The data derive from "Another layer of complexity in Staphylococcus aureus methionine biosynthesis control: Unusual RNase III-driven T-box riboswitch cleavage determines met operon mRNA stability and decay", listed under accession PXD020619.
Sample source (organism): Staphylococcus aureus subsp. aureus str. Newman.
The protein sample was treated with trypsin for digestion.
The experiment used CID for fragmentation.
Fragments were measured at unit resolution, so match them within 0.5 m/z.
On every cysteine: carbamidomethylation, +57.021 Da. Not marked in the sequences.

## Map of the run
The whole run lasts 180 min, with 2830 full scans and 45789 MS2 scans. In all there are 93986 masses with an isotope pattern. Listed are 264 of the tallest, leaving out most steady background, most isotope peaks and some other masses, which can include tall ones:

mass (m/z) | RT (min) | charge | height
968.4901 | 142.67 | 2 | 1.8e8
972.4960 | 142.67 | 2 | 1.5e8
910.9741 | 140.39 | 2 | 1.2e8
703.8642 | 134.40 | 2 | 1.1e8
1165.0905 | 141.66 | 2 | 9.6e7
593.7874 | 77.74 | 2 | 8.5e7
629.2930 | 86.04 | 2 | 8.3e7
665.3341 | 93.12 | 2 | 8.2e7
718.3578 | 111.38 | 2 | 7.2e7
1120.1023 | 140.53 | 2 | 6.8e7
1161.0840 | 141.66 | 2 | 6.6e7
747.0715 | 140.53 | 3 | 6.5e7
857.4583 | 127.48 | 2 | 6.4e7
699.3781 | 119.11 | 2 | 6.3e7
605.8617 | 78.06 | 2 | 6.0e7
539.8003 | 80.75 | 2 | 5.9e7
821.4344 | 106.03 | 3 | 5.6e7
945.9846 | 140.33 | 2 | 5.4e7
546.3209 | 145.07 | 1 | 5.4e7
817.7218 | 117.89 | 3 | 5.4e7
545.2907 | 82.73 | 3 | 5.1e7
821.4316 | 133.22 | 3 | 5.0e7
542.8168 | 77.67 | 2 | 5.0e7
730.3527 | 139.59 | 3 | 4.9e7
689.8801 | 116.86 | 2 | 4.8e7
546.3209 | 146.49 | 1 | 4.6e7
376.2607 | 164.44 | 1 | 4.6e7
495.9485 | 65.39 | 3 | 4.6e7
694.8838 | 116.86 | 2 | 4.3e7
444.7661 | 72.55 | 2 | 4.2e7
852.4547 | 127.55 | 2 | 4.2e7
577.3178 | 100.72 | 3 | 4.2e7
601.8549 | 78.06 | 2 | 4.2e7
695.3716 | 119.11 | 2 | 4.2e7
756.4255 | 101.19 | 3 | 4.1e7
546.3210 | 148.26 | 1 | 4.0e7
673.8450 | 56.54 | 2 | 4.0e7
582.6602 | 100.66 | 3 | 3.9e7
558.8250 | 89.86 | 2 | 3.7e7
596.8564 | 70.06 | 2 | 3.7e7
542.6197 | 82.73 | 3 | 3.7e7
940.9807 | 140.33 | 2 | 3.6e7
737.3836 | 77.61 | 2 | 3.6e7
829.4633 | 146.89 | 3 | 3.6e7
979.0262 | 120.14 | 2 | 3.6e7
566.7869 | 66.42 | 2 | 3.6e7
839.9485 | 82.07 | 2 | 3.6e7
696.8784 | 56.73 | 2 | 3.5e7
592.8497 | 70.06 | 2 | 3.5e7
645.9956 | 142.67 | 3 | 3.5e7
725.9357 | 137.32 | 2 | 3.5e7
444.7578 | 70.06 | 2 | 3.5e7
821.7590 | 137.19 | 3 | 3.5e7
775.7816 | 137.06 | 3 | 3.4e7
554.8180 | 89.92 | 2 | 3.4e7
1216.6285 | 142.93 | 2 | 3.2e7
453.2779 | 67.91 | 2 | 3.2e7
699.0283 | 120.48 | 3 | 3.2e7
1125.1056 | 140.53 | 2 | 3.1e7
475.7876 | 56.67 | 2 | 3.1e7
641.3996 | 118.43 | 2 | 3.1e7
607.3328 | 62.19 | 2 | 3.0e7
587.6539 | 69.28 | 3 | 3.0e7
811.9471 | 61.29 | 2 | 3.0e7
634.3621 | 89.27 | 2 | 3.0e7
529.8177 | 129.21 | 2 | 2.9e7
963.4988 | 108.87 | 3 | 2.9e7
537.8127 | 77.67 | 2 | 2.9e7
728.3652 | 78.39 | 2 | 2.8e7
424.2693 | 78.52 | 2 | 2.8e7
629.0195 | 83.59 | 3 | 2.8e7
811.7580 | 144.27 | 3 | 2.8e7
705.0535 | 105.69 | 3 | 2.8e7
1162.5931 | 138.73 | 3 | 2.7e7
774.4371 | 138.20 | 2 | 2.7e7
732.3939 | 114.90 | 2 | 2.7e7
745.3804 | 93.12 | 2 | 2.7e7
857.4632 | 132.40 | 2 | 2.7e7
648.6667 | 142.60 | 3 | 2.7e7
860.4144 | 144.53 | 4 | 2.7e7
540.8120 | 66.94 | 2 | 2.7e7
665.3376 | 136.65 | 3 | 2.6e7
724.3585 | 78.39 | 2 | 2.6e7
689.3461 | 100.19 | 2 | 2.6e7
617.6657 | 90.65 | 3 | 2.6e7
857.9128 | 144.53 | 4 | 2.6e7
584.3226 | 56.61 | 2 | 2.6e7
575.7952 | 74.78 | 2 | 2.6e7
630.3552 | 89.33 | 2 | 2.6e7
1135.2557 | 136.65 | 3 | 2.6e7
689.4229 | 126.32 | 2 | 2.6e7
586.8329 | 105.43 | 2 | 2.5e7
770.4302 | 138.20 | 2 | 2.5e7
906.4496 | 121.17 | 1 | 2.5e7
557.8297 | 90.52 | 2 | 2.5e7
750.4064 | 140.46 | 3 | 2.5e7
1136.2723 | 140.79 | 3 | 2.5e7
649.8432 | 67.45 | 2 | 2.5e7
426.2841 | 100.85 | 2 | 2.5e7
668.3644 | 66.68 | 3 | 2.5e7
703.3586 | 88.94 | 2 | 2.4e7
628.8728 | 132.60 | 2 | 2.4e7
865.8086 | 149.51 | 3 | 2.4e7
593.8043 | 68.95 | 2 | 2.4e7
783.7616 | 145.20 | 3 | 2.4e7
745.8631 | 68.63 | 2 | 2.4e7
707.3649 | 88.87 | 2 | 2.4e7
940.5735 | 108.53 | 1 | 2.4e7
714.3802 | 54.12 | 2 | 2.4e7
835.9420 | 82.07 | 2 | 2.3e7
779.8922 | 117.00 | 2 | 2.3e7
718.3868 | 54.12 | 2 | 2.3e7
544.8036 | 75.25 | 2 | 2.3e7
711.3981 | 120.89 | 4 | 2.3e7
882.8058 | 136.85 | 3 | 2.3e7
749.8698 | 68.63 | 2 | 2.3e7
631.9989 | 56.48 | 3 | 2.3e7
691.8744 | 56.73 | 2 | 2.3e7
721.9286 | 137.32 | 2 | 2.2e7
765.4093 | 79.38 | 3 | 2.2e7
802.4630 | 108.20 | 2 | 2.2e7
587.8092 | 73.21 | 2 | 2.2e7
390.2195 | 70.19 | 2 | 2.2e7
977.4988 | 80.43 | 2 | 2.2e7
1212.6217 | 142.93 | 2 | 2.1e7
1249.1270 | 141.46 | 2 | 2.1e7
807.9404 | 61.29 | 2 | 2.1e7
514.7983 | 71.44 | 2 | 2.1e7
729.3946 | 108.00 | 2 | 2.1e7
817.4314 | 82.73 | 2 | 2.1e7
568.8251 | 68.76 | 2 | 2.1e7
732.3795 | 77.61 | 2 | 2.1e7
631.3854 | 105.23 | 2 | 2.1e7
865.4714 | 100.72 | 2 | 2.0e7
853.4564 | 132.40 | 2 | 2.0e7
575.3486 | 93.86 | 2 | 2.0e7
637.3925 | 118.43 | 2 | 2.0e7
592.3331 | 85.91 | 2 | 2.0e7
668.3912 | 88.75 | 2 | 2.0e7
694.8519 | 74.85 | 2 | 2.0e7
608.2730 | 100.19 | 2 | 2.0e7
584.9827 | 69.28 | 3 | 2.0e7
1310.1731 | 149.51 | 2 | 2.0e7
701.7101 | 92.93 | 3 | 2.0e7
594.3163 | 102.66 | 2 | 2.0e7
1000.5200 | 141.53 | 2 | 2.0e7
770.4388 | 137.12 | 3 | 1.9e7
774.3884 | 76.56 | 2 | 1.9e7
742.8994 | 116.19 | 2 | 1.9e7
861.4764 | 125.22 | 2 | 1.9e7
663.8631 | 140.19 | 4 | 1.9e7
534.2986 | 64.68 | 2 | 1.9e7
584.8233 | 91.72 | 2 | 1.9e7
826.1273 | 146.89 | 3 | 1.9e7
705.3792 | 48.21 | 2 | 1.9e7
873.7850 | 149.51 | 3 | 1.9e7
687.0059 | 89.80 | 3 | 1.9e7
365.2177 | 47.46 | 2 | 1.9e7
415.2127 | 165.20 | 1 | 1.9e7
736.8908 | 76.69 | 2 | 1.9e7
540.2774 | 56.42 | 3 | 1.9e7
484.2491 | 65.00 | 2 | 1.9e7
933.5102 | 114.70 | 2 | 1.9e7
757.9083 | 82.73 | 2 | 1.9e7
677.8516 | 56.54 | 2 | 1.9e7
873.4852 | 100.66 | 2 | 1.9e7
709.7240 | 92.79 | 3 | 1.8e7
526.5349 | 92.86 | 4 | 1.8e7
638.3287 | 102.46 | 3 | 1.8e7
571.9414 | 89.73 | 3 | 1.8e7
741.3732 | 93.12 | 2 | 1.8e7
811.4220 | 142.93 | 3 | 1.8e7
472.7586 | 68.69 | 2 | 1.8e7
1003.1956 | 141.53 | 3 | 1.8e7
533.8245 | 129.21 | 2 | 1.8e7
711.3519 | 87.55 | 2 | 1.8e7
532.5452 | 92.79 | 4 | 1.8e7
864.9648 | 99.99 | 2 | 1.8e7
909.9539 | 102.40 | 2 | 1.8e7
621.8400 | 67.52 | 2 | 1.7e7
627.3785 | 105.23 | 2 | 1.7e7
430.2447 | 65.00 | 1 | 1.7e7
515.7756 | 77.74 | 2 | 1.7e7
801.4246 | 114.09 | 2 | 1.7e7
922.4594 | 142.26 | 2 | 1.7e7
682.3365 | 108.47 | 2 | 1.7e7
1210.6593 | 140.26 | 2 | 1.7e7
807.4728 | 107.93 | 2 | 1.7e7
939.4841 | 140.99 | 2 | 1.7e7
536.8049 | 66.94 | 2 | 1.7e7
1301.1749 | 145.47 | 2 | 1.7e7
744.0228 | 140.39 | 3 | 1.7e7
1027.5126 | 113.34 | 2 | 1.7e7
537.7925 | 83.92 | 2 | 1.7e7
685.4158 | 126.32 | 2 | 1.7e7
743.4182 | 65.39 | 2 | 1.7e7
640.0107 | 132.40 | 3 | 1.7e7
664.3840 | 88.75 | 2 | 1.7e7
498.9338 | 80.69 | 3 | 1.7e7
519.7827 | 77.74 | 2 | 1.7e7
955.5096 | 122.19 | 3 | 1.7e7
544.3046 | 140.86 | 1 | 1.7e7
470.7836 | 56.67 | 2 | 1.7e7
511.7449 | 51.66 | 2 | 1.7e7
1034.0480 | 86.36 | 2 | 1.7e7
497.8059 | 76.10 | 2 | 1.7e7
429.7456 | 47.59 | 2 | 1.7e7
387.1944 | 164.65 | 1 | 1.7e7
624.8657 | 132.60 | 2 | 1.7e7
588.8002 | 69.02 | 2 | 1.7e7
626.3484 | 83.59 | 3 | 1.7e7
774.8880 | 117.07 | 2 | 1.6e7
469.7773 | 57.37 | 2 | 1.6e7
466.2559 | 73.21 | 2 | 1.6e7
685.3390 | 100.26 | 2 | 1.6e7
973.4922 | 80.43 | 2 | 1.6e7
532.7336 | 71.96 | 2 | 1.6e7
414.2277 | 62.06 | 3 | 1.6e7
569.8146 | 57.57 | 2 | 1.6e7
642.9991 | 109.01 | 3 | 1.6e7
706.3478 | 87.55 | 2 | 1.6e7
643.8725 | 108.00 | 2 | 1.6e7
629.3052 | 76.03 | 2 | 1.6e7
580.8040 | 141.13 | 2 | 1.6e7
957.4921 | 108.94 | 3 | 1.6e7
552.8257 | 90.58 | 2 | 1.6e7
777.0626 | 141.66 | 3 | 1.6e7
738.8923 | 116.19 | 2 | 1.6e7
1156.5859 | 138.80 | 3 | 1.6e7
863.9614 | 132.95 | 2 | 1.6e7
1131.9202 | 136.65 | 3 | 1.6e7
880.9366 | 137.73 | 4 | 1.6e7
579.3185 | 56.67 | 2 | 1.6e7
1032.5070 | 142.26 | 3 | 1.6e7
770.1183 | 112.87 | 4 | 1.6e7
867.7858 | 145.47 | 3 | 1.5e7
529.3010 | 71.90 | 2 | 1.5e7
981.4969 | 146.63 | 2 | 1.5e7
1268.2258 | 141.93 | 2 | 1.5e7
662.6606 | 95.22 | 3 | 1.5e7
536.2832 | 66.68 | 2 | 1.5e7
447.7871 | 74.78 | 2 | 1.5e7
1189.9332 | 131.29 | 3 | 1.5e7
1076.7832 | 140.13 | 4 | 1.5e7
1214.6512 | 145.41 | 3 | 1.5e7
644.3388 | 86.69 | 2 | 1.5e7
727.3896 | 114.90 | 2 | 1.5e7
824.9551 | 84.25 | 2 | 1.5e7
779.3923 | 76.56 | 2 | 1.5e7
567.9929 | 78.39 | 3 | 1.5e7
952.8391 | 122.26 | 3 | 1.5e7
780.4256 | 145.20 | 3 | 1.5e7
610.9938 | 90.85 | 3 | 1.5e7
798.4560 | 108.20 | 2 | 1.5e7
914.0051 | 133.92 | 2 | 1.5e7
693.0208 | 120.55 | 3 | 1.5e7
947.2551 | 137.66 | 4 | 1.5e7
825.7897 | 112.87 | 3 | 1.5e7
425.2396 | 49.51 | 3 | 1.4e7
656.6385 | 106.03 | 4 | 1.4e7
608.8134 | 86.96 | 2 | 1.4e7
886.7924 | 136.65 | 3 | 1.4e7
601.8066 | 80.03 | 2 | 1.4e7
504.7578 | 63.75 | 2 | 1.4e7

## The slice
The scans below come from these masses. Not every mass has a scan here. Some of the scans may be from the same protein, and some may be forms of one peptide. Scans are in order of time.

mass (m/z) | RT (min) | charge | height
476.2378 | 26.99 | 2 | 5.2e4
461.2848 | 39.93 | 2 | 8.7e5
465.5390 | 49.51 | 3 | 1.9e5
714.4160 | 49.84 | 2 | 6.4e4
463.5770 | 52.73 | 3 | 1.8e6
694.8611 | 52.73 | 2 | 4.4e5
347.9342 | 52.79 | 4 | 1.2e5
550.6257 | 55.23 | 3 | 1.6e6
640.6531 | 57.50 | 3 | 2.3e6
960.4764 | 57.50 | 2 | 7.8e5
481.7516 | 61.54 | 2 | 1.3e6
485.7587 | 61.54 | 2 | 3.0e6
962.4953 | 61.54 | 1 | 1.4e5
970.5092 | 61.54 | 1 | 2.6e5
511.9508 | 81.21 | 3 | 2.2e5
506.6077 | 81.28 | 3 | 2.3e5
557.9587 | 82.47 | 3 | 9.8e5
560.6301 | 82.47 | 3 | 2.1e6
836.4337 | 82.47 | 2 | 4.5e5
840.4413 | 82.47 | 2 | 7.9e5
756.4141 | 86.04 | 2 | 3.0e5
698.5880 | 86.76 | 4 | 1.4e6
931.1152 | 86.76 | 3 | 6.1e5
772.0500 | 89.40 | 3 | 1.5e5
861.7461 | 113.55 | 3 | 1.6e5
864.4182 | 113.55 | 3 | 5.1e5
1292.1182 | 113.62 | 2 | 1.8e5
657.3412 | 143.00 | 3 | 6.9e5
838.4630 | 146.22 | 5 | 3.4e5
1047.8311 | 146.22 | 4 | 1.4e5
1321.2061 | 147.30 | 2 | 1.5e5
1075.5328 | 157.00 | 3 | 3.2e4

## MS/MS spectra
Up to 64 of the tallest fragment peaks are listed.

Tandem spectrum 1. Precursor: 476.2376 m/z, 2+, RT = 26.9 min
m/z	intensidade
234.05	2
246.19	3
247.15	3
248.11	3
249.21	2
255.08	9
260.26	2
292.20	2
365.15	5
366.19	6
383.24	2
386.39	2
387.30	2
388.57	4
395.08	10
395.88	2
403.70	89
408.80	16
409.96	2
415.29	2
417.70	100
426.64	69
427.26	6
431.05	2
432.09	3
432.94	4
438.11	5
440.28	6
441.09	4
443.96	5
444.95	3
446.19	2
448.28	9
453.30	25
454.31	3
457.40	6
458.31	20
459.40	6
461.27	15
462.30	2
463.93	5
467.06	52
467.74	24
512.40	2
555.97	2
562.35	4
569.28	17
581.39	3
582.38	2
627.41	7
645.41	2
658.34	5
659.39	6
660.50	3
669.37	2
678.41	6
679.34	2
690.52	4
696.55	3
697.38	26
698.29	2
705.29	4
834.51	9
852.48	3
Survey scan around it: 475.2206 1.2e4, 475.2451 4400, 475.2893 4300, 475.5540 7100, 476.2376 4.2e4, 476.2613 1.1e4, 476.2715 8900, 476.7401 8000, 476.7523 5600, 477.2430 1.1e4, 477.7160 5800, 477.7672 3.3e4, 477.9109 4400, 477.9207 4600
Marked peaks: 246.19 (a2); 255.08 (y2); 366.19 (y3-NH3); 383.24 (y3); 417.70 (b6++); 440.28 (b3); 467.06 (prec-H2O++); 569.28 (b4); 678.41 (y5); 697.38 (b5); 698.29 (b5 iso1); 834.51 (b6)
Best hit: SWR[Label:13C(6)15N(4)]EQHV (0.99)

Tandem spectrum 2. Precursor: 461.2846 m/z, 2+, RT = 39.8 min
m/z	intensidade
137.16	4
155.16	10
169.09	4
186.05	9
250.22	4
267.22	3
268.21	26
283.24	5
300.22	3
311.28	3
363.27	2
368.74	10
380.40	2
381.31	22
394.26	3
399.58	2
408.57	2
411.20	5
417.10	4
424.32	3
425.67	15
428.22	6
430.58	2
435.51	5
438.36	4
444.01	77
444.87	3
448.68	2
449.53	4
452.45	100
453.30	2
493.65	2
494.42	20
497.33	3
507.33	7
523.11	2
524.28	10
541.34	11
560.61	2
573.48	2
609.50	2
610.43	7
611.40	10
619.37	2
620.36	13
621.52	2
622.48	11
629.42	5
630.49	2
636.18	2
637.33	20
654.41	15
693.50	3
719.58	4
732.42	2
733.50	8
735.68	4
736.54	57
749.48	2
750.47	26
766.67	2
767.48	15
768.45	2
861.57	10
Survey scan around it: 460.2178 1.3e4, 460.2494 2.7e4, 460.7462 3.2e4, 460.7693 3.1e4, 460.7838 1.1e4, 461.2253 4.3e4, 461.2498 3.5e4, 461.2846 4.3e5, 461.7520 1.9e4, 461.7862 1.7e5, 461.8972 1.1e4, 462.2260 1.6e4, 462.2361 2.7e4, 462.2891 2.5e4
Marked peaks: 137.16 (y1-H2O); 155.16 (y1); 169.09 (b2-NH3); 186.05 (b2); 250.22 (y2-H2O); 268.21 (y2); 283.24 (b3-NH3); 300.22 (b3); 368.74 (y6++); 381.31 (y3); 411.20 (b4-NH3); 425.67 (y7++); 428.22 (b4); 452.45 (prec-H2O++); 494.42 (y4); 524.28 (b5-NH3); 541.34 (b5); 622.48 (y5); 637.33 (b6-NH3); 654.41 (b6); 719.58 (y6-NH3); 736.54 (y6); 749.48 (b7-H2O); 750.47 (b7-NH3); 767.48 (b7); 768.45 (b7 iso1)
Best hit: ANNQIILK[Label:13C(6)15N(2)] (0.99)

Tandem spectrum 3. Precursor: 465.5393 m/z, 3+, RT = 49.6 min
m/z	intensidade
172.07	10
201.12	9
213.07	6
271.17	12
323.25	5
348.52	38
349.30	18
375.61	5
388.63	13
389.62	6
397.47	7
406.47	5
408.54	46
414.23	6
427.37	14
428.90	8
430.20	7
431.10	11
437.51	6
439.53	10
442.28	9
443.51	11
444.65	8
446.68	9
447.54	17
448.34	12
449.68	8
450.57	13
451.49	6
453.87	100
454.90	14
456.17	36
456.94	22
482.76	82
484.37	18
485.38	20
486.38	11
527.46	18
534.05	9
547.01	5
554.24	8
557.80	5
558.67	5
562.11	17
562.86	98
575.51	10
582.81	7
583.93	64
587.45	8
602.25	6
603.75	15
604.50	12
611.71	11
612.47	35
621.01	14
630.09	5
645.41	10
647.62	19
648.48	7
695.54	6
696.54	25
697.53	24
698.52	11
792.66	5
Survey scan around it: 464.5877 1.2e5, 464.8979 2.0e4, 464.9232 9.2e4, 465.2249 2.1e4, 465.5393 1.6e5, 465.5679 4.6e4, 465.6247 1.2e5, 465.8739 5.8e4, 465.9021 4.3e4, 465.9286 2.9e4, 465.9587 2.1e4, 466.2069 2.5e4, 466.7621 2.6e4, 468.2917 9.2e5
Marked peaks: 172.07 (b2); 271.17 (b3); 323.25 (y5++); 388.63 (y6++); 408.54 (y10+++); 414.23 (b4-NH3); 431.10 (b4); 446.68 (y11+++); 453.87 (y7++); 482.76 (y8++); 562.86 (y9++); 602.25 (b6-NH3); 612.47 (y10++); 645.41 (y5)
Best hit: GNVCGMMPHPER[Label:13C(6)15N(4)] (0.99)

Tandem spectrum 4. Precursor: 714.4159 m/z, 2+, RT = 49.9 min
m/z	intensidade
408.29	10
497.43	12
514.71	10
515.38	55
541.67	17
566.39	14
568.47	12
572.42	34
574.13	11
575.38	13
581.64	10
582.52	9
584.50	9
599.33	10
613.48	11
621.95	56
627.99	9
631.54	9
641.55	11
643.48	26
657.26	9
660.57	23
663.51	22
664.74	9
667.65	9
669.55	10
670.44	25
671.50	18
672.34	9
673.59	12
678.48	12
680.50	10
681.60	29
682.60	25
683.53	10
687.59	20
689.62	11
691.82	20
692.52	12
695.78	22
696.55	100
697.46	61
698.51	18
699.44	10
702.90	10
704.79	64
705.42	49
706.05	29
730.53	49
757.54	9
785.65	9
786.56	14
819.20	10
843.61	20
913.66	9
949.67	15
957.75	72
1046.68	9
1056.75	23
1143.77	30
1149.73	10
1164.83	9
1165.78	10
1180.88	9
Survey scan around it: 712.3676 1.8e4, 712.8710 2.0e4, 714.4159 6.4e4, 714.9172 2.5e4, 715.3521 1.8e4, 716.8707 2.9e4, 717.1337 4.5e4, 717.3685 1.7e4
Marked peaks: 497.43 (y5-H2O); 515.38 (y5); 572.42 (y11++); 621.95 (y12++); 643.48 (y6); 680.50 (b7-H2O); 705.42 (prec-H2O++); 730.53 (y7); 843.61 (y8); 913.66 (b9); 957.75 (y9); 1056.75 (y10); 1143.77 (y11)
Best hit: GQVSVNISKPGITK (0.99)

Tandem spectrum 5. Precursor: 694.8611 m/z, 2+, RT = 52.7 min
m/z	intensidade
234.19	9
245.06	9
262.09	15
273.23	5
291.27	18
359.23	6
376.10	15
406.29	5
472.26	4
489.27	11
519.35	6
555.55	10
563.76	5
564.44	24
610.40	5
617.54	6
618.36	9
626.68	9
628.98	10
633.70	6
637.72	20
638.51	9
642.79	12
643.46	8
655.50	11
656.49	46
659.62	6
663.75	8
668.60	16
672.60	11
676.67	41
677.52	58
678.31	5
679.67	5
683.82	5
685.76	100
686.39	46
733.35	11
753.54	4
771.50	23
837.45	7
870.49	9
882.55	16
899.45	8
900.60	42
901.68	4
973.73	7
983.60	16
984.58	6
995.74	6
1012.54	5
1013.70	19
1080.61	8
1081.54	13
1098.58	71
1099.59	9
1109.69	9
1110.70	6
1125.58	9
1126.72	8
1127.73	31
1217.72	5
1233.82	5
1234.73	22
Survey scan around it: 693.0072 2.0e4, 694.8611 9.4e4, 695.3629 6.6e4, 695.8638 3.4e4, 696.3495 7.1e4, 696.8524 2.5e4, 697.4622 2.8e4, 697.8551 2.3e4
Marked peaks: 234.19 (a2); 245.06 (b2-NH3); 262.09 (b2); 273.23 (y2-H2O); 291.27 (y2); 359.23 (b3-NH3); 376.10 (b3); 406.29 (y3); 472.26 (b4-NH3); 489.27 (b4); 519.35 (y4); 555.55 (y9-H2O++); 564.44 (y9++); 618.36 (b5); 656.49 (y5); 685.76 (prec-H2O++); 733.35 (b6); 753.54 (y6-H2O); 771.50 (y6); 870.49 (b7); 882.55 (y7-H2O); 900.60 (y7); 901.68 (y7 iso1); 983.60 (b8); 984.58 (b8 iso1); 995.74 (y8-H2O); 1013.70 (y8); 1080.61 (b9-H2O); 1081.54 (b9-NH3); 1098.58 (b9); 1099.59 (b9 iso1); 1109.69 (y9-H2O); 1127.73 (y9); 1217.72 (b10-NH3); 1234.73 (b10)
Best hit: NFNIEDHIDK[Label:13C(6)15N(2)]K[Label:13C(6)15N(2)] (0.99)

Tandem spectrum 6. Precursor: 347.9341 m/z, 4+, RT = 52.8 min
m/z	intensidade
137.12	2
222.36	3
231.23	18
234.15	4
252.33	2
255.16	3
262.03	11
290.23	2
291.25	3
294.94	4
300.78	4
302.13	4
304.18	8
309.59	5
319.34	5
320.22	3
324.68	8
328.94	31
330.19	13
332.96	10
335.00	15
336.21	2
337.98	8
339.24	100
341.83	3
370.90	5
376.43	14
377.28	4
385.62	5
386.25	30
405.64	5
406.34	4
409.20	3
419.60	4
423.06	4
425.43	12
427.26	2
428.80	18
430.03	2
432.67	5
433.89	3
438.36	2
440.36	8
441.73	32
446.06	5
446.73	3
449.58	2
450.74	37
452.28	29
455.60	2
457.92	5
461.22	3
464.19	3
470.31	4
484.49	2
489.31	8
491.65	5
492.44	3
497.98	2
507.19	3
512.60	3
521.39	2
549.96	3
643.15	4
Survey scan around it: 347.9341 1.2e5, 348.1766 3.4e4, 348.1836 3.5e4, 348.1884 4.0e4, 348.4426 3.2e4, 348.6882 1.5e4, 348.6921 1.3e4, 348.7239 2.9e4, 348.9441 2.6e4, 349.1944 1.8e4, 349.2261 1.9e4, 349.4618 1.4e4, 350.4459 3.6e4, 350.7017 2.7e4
Same neutral mass as scan 5, at another charge and at about the same time. The peaks in common include that scan's b2, b4, y2 and y3.
Marked peaks: 262.03 (b2); 291.25 (y2); 328.94 (y5++); 386.25 (y6++); 406.34 (y3); 450.74 (y7++); 489.31 (b4)
Best hit: NFNIEDHIDK[Label:13C(6)15N(2)]K[Label:13C(6)15N(2)] (0.99)

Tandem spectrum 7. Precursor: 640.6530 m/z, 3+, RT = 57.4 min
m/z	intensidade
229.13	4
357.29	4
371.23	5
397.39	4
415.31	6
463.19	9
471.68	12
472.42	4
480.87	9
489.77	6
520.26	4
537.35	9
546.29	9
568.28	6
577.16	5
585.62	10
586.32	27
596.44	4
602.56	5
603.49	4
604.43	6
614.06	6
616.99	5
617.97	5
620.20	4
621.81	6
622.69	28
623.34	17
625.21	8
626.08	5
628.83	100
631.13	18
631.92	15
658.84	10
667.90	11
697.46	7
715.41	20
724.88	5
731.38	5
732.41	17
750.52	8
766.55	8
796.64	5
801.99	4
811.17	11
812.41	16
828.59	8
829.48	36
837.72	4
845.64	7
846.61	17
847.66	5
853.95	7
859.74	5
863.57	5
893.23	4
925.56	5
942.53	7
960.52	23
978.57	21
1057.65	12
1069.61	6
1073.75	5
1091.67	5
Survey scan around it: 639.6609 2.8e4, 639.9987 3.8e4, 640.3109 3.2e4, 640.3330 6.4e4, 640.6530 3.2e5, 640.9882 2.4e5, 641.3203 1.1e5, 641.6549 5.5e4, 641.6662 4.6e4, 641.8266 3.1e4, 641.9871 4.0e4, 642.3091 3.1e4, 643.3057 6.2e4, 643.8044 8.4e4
Marked peaks: 371.23 (y3); 415.31 (y7++); 471.68 (y8++); 472.42 (y4); 480.87 (b9-H2O++); 489.77 (b9++); 537.35 (b10-H2O++); 546.29 (b10++); 586.32 (y5); 604.43 (b6-H2O); 658.84 (b12-H2O++); 667.90 (b12++); 697.46 (y6-H2O); 715.41 (y6); 724.88 (b13++); 732.41 (b7-H2O); 750.52 (b7); 766.55 (b14-H2O++); 811.17 (y14++ or b15++); 812.41 (y7-NH3); 829.48 (y7); 863.57 (b8); 942.53 (y8); 978.57 (b9); 1057.65 (y9); 1091.67 (b10)
Best hit: EAVK[Label:13C(6)15N(2)]DAQLDINENTADR[Label:13C(6)15N(4)] (0.99)

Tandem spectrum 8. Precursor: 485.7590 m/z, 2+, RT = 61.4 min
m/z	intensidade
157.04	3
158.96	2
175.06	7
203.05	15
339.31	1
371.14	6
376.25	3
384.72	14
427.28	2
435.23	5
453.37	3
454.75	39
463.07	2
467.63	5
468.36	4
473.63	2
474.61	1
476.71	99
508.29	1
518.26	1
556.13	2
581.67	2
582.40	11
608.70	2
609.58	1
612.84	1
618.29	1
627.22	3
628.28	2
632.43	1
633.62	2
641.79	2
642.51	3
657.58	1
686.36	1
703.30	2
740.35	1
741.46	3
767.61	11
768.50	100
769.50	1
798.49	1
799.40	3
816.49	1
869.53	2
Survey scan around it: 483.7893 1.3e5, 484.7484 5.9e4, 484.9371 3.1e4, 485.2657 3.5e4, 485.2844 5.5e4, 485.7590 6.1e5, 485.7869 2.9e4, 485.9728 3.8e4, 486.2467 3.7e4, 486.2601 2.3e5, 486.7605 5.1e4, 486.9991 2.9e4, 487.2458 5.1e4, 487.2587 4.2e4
Marked peaks: 175.06 (a2); 203.05 (b2); 371.14 (b3-H2O); 384.72 (y6++); 453.37 (y4); 476.71 (prec-H2O++); 582.40 (y5); 768.50 (y6); 769.50 (y6 iso1); 799.40 (b7-NH3)
Best hit: TTWENALK[Label:13C(6)15N(2)] (0.99)

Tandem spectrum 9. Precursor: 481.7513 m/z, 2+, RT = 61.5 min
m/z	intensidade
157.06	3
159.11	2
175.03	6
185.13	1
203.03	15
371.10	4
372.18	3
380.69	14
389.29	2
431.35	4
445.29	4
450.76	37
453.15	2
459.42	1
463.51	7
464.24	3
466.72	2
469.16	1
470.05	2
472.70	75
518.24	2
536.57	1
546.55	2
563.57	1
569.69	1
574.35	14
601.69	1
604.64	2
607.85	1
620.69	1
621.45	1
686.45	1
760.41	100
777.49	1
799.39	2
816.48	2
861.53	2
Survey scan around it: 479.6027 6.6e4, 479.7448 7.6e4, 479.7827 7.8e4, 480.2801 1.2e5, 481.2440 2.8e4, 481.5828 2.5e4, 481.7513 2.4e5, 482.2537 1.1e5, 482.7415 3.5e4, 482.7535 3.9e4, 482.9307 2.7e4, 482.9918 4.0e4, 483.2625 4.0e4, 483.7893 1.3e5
Compared with scan 8, this peptide measures about 8.02 Da lighter. The peaks in common include that scan's b2. Moved by the same mass, divided by the ion's charge: scan 8's y4 to 445.29, y5 to 574.35, y6 to 760.41, y6++ to 380.69.
Marked peaks: 175.03 (a2); 203.03 (b2); 371.10 (b3-H2O); 380.69 (y6++); 431.35 (y7++); 445.29 (y4); 472.70 (prec-H2O++); 574.35 (y5); 760.41 (y6); 861.53 (y7)
Best hit: TTWENALK (0.99)

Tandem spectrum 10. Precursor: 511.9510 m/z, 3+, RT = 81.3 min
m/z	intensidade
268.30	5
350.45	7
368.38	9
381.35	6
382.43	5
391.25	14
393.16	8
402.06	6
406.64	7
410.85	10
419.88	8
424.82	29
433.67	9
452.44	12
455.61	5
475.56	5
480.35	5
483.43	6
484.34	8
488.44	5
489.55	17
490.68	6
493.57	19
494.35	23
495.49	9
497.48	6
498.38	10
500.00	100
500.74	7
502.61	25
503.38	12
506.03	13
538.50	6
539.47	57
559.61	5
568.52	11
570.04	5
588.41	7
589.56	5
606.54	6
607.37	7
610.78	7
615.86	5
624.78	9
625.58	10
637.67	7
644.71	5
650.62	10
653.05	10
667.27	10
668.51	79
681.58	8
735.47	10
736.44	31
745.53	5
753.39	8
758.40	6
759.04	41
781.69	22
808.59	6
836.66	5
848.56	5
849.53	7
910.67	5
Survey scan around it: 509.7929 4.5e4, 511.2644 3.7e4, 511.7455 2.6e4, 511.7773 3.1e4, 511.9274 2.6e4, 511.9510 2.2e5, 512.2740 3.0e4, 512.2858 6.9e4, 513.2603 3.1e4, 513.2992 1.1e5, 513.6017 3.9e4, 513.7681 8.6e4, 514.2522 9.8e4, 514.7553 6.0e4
Marked peaks: 268.30 (y2); 368.38 (b6-H2O++); 381.35 (y3); 391.25 (y7++); 424.82 (b7-H2O++); 452.44 (y4); 489.55 (b8-H2O++); 498.38 (b8++); 506.03 (prec-H2O+++); 539.47 (y5); 568.52 (b10-H2O++); 607.37 (b5-NH3); 653.05 (y11++); 668.51 (y6); 681.58 (b12-H2O++); 735.47 (b6-H2O); 753.39 (b6); 781.69 (y7); 848.56 (b7-H2O); 849.53 (b7-NH3); 910.67 (y8)
Best hit: QTK[Label:13C(6)15N(2)]EEELESALLK[Label:13C(6)15N(2)] (0.99)

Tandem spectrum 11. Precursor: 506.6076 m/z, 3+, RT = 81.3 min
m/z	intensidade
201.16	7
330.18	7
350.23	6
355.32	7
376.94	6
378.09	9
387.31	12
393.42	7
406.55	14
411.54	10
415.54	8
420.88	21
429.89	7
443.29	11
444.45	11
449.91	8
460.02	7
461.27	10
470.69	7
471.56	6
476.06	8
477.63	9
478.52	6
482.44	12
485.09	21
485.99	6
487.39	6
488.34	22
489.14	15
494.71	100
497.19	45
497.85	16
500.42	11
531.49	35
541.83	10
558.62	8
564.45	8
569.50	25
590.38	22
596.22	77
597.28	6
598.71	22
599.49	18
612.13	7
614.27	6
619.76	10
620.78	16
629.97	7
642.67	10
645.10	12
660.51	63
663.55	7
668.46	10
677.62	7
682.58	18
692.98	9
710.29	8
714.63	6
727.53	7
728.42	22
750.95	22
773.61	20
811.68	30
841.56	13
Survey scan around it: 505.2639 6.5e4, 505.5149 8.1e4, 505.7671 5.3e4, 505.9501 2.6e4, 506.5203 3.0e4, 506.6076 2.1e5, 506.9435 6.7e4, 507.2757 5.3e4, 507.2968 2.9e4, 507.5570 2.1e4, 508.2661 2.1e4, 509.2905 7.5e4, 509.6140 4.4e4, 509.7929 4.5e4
Marked peaks: 387.31 (y7++); 420.88 (b7-H2O++); 429.89 (b7++); 487.39 (b4); 494.71 (b8++); 531.49 (y5); 629.97 (b11++); 645.10 (y11++); 660.51 (y6); 773.61 (y7)
Best hit: QTKEEELESALLK (0.99)

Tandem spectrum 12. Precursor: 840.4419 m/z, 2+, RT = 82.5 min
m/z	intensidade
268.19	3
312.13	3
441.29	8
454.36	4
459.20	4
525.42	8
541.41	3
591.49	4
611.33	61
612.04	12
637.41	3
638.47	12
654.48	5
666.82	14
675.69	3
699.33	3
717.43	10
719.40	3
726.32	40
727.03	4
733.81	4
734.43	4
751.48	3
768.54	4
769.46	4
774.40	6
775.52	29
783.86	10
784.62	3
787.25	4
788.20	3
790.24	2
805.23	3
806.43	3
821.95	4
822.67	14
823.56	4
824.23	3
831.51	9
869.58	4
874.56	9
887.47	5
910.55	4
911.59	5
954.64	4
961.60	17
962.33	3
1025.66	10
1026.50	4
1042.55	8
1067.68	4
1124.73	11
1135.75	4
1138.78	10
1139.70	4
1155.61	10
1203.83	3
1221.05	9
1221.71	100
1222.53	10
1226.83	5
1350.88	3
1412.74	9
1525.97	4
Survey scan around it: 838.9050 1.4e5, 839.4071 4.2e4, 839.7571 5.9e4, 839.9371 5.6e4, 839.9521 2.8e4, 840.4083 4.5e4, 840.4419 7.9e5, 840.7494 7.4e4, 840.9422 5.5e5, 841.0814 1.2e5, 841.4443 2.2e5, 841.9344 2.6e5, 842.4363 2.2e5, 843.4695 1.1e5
Marked peaks: 268.19 (y2); 312.13 (b3-H2O); 441.29 (b4-H2O); 454.36 (y4); 459.20 (b4); 525.42 (y5); 611.33 (y11++); 638.47 (y6); 666.82 (y12-H2O++); 717.43 (y13-H2O++); 719.40 (b6); 726.32 (y13++); 775.52 (y7); 783.86 (y14++); 806.43 (b7); 831.51 (prec-H2O++); 874.56 (y8); 887.47 (b8-H2O); 961.60 (y9); 1042.55 (b9); 1124.73 (y10); 1155.61 (b10); 1203.83 (y11-H2O); 1221.71 (y11); 1222.53 (y11 iso1); 1350.88 (y12); 1412.74 (b13)
Best hit: IDTEPYSVHLAGELK[Label:13C(6)15N(2)] (0.99)

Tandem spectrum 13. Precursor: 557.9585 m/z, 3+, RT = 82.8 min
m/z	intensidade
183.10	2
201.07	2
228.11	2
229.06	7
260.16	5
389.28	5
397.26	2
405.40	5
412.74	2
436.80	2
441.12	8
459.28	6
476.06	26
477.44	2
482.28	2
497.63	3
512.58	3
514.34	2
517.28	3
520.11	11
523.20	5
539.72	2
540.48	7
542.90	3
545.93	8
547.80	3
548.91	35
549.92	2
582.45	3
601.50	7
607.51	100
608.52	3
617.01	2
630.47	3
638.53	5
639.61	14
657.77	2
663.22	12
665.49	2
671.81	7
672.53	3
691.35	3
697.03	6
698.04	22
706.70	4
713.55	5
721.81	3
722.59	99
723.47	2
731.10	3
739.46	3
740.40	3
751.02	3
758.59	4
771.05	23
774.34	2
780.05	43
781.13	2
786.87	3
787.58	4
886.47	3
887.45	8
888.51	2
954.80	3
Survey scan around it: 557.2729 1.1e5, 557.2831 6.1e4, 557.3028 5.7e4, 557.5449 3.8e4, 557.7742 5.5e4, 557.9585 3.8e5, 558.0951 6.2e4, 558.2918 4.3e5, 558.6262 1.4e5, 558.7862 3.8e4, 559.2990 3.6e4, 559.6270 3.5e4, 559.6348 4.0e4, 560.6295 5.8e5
Against scan 12, this peptide measures about 8.02 Da lighter. The peaks in common include that scan's b4. Moved by the same mass, divided by the ion's charge: scan 12's y2 to 260.16, y5 to 517.28, y6 to 630.47, y11++ to 607.51, y13++ to 722.59.
Marked peaks: 229.06 (b2); 260.16 (y2); 389.28 (y3); 441.12 (b4-H2O); 459.28 (b4); 476.06 (y13-H2O+++); 477.44 (y9++); 517.28 (y5); 607.51 (y11++); 630.47 (y6); 663.22 (y12-H2O++ or y12-NH3++); 671.81 (y12++); 698.04 (b13-H2O++); 722.59 (y13++); 771.05 (y14-H2O++); 780.05 (y14++)
Best hit: IDTEPYSVHLAGELK (0.99)

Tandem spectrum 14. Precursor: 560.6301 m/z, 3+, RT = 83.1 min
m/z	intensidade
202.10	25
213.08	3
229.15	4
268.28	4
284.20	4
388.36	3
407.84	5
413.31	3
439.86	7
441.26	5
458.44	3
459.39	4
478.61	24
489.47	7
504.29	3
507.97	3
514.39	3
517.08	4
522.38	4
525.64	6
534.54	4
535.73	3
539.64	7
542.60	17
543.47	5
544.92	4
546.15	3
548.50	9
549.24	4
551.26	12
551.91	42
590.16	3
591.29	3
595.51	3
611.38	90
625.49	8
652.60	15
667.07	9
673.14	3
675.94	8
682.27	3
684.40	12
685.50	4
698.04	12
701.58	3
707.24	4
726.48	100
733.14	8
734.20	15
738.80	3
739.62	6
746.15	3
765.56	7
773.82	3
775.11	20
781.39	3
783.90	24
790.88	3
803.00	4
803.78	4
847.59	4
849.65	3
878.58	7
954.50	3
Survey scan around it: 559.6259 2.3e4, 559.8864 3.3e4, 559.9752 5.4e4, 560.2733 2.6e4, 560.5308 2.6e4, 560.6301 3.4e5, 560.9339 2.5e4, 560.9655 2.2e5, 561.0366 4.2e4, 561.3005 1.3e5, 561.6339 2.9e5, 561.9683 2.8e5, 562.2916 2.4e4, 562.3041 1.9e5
Same neutral mass as scan 12, at another charge. Recurring here: scan 12's y2, y11++, y13++ and y14++.
Marked peaks: 229.15 (b2); 268.28 (y2); 388.36 (y7++); 611.38 (y11++); 667.07 (y12-H2O++); 675.94 (y12++); 698.04 (b13-H2O++); 726.48 (y13++); 783.90 (y14++)
Best hit: IDTEPYSVHLAGELK[Label:13C(6)15N(2)] (0.99)

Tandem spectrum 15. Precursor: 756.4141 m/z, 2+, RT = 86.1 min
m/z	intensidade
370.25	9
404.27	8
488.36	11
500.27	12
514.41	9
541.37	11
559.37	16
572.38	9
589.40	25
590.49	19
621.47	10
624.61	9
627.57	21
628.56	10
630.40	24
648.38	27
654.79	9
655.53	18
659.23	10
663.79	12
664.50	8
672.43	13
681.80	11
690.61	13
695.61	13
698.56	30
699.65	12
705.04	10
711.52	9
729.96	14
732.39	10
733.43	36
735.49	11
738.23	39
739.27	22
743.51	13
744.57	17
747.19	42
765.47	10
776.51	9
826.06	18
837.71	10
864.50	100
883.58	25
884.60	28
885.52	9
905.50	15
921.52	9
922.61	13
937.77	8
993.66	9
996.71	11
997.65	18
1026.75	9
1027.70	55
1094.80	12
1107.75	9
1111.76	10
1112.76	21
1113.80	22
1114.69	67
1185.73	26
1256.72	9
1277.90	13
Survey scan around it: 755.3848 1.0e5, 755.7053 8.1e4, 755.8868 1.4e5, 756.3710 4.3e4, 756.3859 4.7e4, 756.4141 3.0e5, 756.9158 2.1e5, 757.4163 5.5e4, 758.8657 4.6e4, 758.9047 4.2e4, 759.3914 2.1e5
Marked peaks: 370.25 (a5); 514.41 (y9++); 541.37 (y5); 630.40 (b7-H2O); 648.38 (b7); 664.50 (y13++); 743.51 (b8-H2O); 747.19 (prec-H2O++); 864.50 (y8); 1027.70 (y9); 1114.69 (y10); 1185.73 (y11); 1256.72 (y12)
Best hit: IAAAASYLPLSDSPK[Label:13C(6)15N(2)] (0.99)

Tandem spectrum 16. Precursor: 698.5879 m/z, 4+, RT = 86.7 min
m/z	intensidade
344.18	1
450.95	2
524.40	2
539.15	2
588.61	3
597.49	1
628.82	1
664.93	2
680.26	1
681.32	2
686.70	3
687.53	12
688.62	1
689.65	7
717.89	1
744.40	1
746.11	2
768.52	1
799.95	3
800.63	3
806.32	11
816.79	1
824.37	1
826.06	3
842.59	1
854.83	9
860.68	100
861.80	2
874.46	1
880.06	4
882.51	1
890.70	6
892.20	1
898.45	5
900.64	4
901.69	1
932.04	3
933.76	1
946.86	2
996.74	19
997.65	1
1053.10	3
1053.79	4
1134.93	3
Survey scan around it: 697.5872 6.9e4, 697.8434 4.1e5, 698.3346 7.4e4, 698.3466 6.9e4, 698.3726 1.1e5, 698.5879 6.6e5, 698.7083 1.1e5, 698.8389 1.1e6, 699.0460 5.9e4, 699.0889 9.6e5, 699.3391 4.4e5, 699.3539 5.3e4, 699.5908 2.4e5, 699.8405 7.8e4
Marked peaks: 524.40 (y4); 664.93 (b17+++); 687.53 (y5); 688.62 (y5 iso1); 800.63 (y6); 806.32 (y20+++); 854.83 (y21-H2O+++ or y21-NH3+++); 860.68 (y21+++); 880.06 (b22+++); 898.45 (y22+++); 932.04 (b16++); 996.74 (b17++); 1053.10 (b18++); 1134.93 (b19++)
Best hit: VIYPVAHGEGHYYCTDEIYQQLK[Label:13C(6)15N(2)] (0.99)

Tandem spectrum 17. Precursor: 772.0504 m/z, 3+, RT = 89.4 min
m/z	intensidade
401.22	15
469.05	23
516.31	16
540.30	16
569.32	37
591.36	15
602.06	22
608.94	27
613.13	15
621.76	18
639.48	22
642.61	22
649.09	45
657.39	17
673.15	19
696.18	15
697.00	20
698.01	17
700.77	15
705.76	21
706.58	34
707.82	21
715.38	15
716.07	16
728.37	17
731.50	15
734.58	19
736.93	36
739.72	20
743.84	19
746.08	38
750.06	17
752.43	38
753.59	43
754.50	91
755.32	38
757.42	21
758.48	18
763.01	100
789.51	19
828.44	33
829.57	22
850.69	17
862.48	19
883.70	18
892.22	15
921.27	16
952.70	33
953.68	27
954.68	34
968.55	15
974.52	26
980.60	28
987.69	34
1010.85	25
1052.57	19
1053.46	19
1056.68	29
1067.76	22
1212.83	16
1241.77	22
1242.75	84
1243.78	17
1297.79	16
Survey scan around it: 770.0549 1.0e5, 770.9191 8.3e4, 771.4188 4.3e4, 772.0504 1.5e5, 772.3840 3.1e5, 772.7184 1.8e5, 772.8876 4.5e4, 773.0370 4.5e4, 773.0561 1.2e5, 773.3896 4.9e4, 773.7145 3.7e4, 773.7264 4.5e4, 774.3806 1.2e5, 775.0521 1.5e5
Marked peaks: nothing assigned
Best hit: no peptide assigned

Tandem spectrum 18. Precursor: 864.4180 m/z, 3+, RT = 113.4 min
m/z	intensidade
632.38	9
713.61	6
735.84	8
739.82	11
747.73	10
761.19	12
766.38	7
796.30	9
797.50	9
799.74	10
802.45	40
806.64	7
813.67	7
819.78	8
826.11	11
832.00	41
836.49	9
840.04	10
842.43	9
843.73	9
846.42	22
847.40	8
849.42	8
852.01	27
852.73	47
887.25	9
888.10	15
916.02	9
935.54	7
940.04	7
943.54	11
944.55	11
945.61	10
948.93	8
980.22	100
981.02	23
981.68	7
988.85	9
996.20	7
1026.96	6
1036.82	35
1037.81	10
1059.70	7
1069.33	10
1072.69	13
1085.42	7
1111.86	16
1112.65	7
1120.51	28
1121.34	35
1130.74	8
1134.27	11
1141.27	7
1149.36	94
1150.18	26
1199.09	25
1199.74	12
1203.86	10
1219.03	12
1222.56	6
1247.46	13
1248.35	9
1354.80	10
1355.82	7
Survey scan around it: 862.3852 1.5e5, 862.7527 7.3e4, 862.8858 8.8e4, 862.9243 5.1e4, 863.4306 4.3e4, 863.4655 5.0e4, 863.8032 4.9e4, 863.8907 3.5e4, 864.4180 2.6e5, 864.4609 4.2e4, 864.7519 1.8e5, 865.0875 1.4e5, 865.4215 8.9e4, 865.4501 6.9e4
Marked peaks: 761.19 (y6); 802.45 (b14++); 826.11 (y14++); 916.02 (b16++); 980.22 (y17-H2O++); 1219.03 (b21++)
Best hit: NEELEIVNNQTAFTNLYEQGEK[Label:13C(6)15N(2)] (0.25)

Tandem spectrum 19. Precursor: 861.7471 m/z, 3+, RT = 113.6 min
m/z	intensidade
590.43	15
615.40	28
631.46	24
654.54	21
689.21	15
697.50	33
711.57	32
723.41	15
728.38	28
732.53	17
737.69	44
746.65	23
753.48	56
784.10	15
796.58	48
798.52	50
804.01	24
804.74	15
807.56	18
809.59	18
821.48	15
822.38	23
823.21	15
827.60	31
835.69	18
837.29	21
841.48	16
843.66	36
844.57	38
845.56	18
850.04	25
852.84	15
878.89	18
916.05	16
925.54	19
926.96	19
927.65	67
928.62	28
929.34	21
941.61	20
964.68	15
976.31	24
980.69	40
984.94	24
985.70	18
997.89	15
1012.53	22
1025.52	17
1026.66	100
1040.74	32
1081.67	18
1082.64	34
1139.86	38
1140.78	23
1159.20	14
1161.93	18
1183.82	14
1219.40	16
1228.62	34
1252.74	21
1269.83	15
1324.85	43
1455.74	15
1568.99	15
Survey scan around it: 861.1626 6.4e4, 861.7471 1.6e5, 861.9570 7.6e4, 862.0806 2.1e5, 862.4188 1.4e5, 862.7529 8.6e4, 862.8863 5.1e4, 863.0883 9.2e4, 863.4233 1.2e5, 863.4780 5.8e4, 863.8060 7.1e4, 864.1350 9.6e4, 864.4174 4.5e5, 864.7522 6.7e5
Marked peaks: 590.43 (y5); 615.40 (b5); 728.38 (b6); 753.48 (y6); 809.59 (b7-H2O); 822.38 (y14++); 827.60 (b7); 878.89 (y15++); 916.05 (b16++); 941.61 (b8); 980.69 (y8); 997.89 (b17++); 1081.67 (y9); 1183.82 (b10); 1219.40 (b21++); 1228.62 (y10)
Best hit: NEELEIVNNQTAFTNLYEQGEK (0.90)

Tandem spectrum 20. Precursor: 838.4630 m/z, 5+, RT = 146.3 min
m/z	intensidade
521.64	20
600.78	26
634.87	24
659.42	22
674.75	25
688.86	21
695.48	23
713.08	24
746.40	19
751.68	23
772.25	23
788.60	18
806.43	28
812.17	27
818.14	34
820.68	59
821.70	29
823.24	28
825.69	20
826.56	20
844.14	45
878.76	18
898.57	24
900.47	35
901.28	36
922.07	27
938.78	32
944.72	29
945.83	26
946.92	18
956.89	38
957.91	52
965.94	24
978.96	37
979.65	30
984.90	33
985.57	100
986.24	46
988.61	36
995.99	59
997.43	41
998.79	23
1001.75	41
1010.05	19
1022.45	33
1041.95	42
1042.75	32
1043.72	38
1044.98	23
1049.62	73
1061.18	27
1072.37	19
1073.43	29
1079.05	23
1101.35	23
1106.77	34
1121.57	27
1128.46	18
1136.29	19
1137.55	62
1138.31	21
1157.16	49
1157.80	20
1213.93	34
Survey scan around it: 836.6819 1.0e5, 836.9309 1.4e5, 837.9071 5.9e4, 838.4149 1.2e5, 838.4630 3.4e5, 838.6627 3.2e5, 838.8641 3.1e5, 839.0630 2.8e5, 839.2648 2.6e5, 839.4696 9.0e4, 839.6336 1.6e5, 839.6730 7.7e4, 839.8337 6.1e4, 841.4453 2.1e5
Marked peaks: 659.42 (b13++); 825.69 (b16++); 844.14 (y15++); 944.72 (b10); 995.99 (y27+++); 1041.95 (y19++); 1043.72 (b11); 1049.62 (y28+++); 1106.77 (y20++); 1157.16 (y21++); 1213.93 (y22++)
Best hit: LAAEGK[Label:13C(6)15N(2)]PVLGVCNGFQILTEIGLLPGALLHNDSHLFISR[Label:13C(6)15N(4)] (0.90)

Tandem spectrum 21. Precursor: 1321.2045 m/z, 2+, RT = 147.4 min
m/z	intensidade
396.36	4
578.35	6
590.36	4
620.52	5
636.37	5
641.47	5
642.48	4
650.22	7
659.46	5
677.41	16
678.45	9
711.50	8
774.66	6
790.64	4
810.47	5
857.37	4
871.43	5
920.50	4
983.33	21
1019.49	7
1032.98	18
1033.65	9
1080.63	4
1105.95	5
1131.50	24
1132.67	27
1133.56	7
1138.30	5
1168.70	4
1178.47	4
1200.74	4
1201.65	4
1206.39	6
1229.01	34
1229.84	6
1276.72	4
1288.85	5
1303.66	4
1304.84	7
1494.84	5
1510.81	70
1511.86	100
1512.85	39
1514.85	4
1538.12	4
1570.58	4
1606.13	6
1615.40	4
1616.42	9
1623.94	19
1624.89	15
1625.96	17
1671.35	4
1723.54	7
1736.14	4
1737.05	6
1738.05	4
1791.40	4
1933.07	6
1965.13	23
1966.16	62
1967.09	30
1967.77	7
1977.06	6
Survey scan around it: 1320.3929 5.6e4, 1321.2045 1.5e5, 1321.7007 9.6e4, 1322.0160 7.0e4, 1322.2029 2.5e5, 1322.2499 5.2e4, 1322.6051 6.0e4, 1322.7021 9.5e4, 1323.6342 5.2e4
Marked peaks: 396.36 (y4); 578.35 (b5); 659.46 (b6-H2O); 677.41 (b6); 678.45 (b6 iso1); 711.50 (y7); 810.47 (y8); 920.50 (y9-H2O); 983.33 (y19++); 1032.98 (y20++); 1200.74 (a11); 1510.81 (y15); 1623.94 (y16); 1624.89 (y16 iso1); 1737.05 (y17); 1738.05 (y17 iso1); 1965.13 (y19)
Best hit: VSPFFVPMLIPDMATGQVSIDLGAK[Label:13C(6)15N(2)] (0.99)

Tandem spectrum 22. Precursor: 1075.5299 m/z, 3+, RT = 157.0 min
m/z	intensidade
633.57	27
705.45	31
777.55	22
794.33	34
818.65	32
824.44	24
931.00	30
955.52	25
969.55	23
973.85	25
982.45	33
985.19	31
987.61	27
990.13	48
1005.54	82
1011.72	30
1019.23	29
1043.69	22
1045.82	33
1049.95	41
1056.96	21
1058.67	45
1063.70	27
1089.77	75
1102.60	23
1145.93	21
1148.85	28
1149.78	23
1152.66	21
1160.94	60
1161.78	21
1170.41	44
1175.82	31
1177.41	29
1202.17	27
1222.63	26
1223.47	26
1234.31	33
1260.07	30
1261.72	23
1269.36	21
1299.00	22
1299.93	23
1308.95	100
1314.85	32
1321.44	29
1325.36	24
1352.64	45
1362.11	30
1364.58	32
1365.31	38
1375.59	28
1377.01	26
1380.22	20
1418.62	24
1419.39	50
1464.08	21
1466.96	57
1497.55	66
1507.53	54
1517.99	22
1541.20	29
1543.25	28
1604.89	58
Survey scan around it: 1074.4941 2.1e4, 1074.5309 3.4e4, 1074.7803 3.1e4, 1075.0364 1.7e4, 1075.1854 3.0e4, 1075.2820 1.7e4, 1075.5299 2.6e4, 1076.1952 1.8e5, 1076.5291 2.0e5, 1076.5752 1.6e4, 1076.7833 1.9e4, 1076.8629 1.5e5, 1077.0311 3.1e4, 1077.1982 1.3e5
Marked peaks: nothing assigned
Best hit: no confident match

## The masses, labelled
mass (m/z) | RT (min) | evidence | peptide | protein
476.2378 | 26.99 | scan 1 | SWR[Label:13C(6)15N(4)]EQHV | purQ
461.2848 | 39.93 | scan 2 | ANNQIILK[Label:13C(6)15N(2)] | purQ
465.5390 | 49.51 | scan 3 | GNVCGMMPHPER[Label:13C(6)15N(4)] | purQ
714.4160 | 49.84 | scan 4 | GQVSVNISKPGITK | capF
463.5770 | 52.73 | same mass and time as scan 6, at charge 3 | NFNIEDHIDK[Label:13C(6)15N(2)]K[Label:13C(6)15N(2)] | fabF
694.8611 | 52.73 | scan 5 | NFNIEDHIDK[Label:13C(6)15N(2)]K[Label:13C(6)15N(2)] | fabF
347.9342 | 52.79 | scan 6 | NFNIEDHIDK[Label:13C(6)15N(2)]K[Label:13C(6)15N(2)] | fabF
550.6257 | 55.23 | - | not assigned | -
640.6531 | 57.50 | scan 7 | EAVK[Label:13C(6)15N(2)]DAQLDINENTADR[Label:13C(6)15N(4)] | fabF
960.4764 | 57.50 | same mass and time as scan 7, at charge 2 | EAVK[Label:13C(6)15N(2)]DAQLDINENTADR[Label:13C(6)15N(4)] | fabF
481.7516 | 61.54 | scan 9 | TTWENALK | fabF
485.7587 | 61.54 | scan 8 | TTWENALK[Label:13C(6)15N(2)] | fabF
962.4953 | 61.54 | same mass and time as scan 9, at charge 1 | TTWENALK | fabF
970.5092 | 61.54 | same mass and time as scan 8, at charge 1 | TTWENALK[Label:13C(6)15N(2)] | fabF
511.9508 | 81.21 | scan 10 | QTK[Label:13C(6)15N(2)]EEELESALLK[Label:13C(6)15N(2)] | capF
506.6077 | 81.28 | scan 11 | QTKEEELESALLK | capF
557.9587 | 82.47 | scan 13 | IDTEPYSVHLAGELK | fabF
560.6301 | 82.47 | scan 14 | IDTEPYSVHLAGELK[Label:13C(6)15N(2)] | fabF
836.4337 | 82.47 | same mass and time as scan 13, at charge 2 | IDTEPYSVHLAGELK | fabF
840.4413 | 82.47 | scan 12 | IDTEPYSVHLAGELK[Label:13C(6)15N(2)] | fabF
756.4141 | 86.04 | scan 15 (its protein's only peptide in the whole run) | IAAAASYLPLSDSPK[Label:13C(6)15N(2)] | dacA (rests on one peptide)
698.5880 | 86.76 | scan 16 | VIYPVAHGEGHYYCTDEIYQQLK[Label:13C(6)15N(2)] | purQ
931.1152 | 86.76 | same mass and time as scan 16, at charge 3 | VIYPVAHGEGHYYCTDEIYQQLK[Label:13C(6)15N(2)] | purQ
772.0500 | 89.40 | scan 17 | not assigned | -
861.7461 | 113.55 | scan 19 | NEELEIVNNQTAFTNLYEQGEK | purQ
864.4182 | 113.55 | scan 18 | NEELEIVNNQTAFTNLYEQGEK[Label:13C(6)15N(2)] (only a guess) | purQ, if the peptide is right
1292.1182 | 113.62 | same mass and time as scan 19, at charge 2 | NEELEIVNNQTAFTNLYEQGEK | purQ
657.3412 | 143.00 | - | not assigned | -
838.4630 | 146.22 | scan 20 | LAAEGK[Label:13C(6)15N(2)]PVLGVCNGFQILTEIGLLPGALLHNDSHLFISR[Label:13C(6)15N(4)] | a variant or close relative of purQ
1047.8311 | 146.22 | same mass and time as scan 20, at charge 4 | LAAEGK[Label:13C(6)15N(2)]PVLGVCNGFQILTEIGLLPGALLHNDSHLFISR[Label:13C(6)15N(4)] | a variant or close relative of purQ
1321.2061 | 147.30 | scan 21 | VSPFFVPMLIPDMATGQVSIDLGAK[Label:13C(6)15N(2)] | fabF
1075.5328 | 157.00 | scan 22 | not assigned | -

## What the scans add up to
- Scans 1, 2, 3, 16, 19 and 20: 6 peptides of Phosphoribosylformylglycinamidine synthase subunit PurQ (purQ, P65904) or of its close relatives. Scan 18 may belong here too.
- Scans 4, 10 and 11: 2 peptides of Capsular polysaccharide synthesis enzyme CapF (capF, A0A0H3KDF0). These scans cover residues 34-46 and 272-285 of its 369 residues.
- Scans 5, 6, 7, 8, 9, 12, 13, 14 and 21: 5 peptides of 3-oxoacyl-[acyl-carrier-protein] synthase 2 (fabF, Q5TKS0). These scans cover residues 17-24, 35-60, 78-94 and 124-148 of its 403 residues.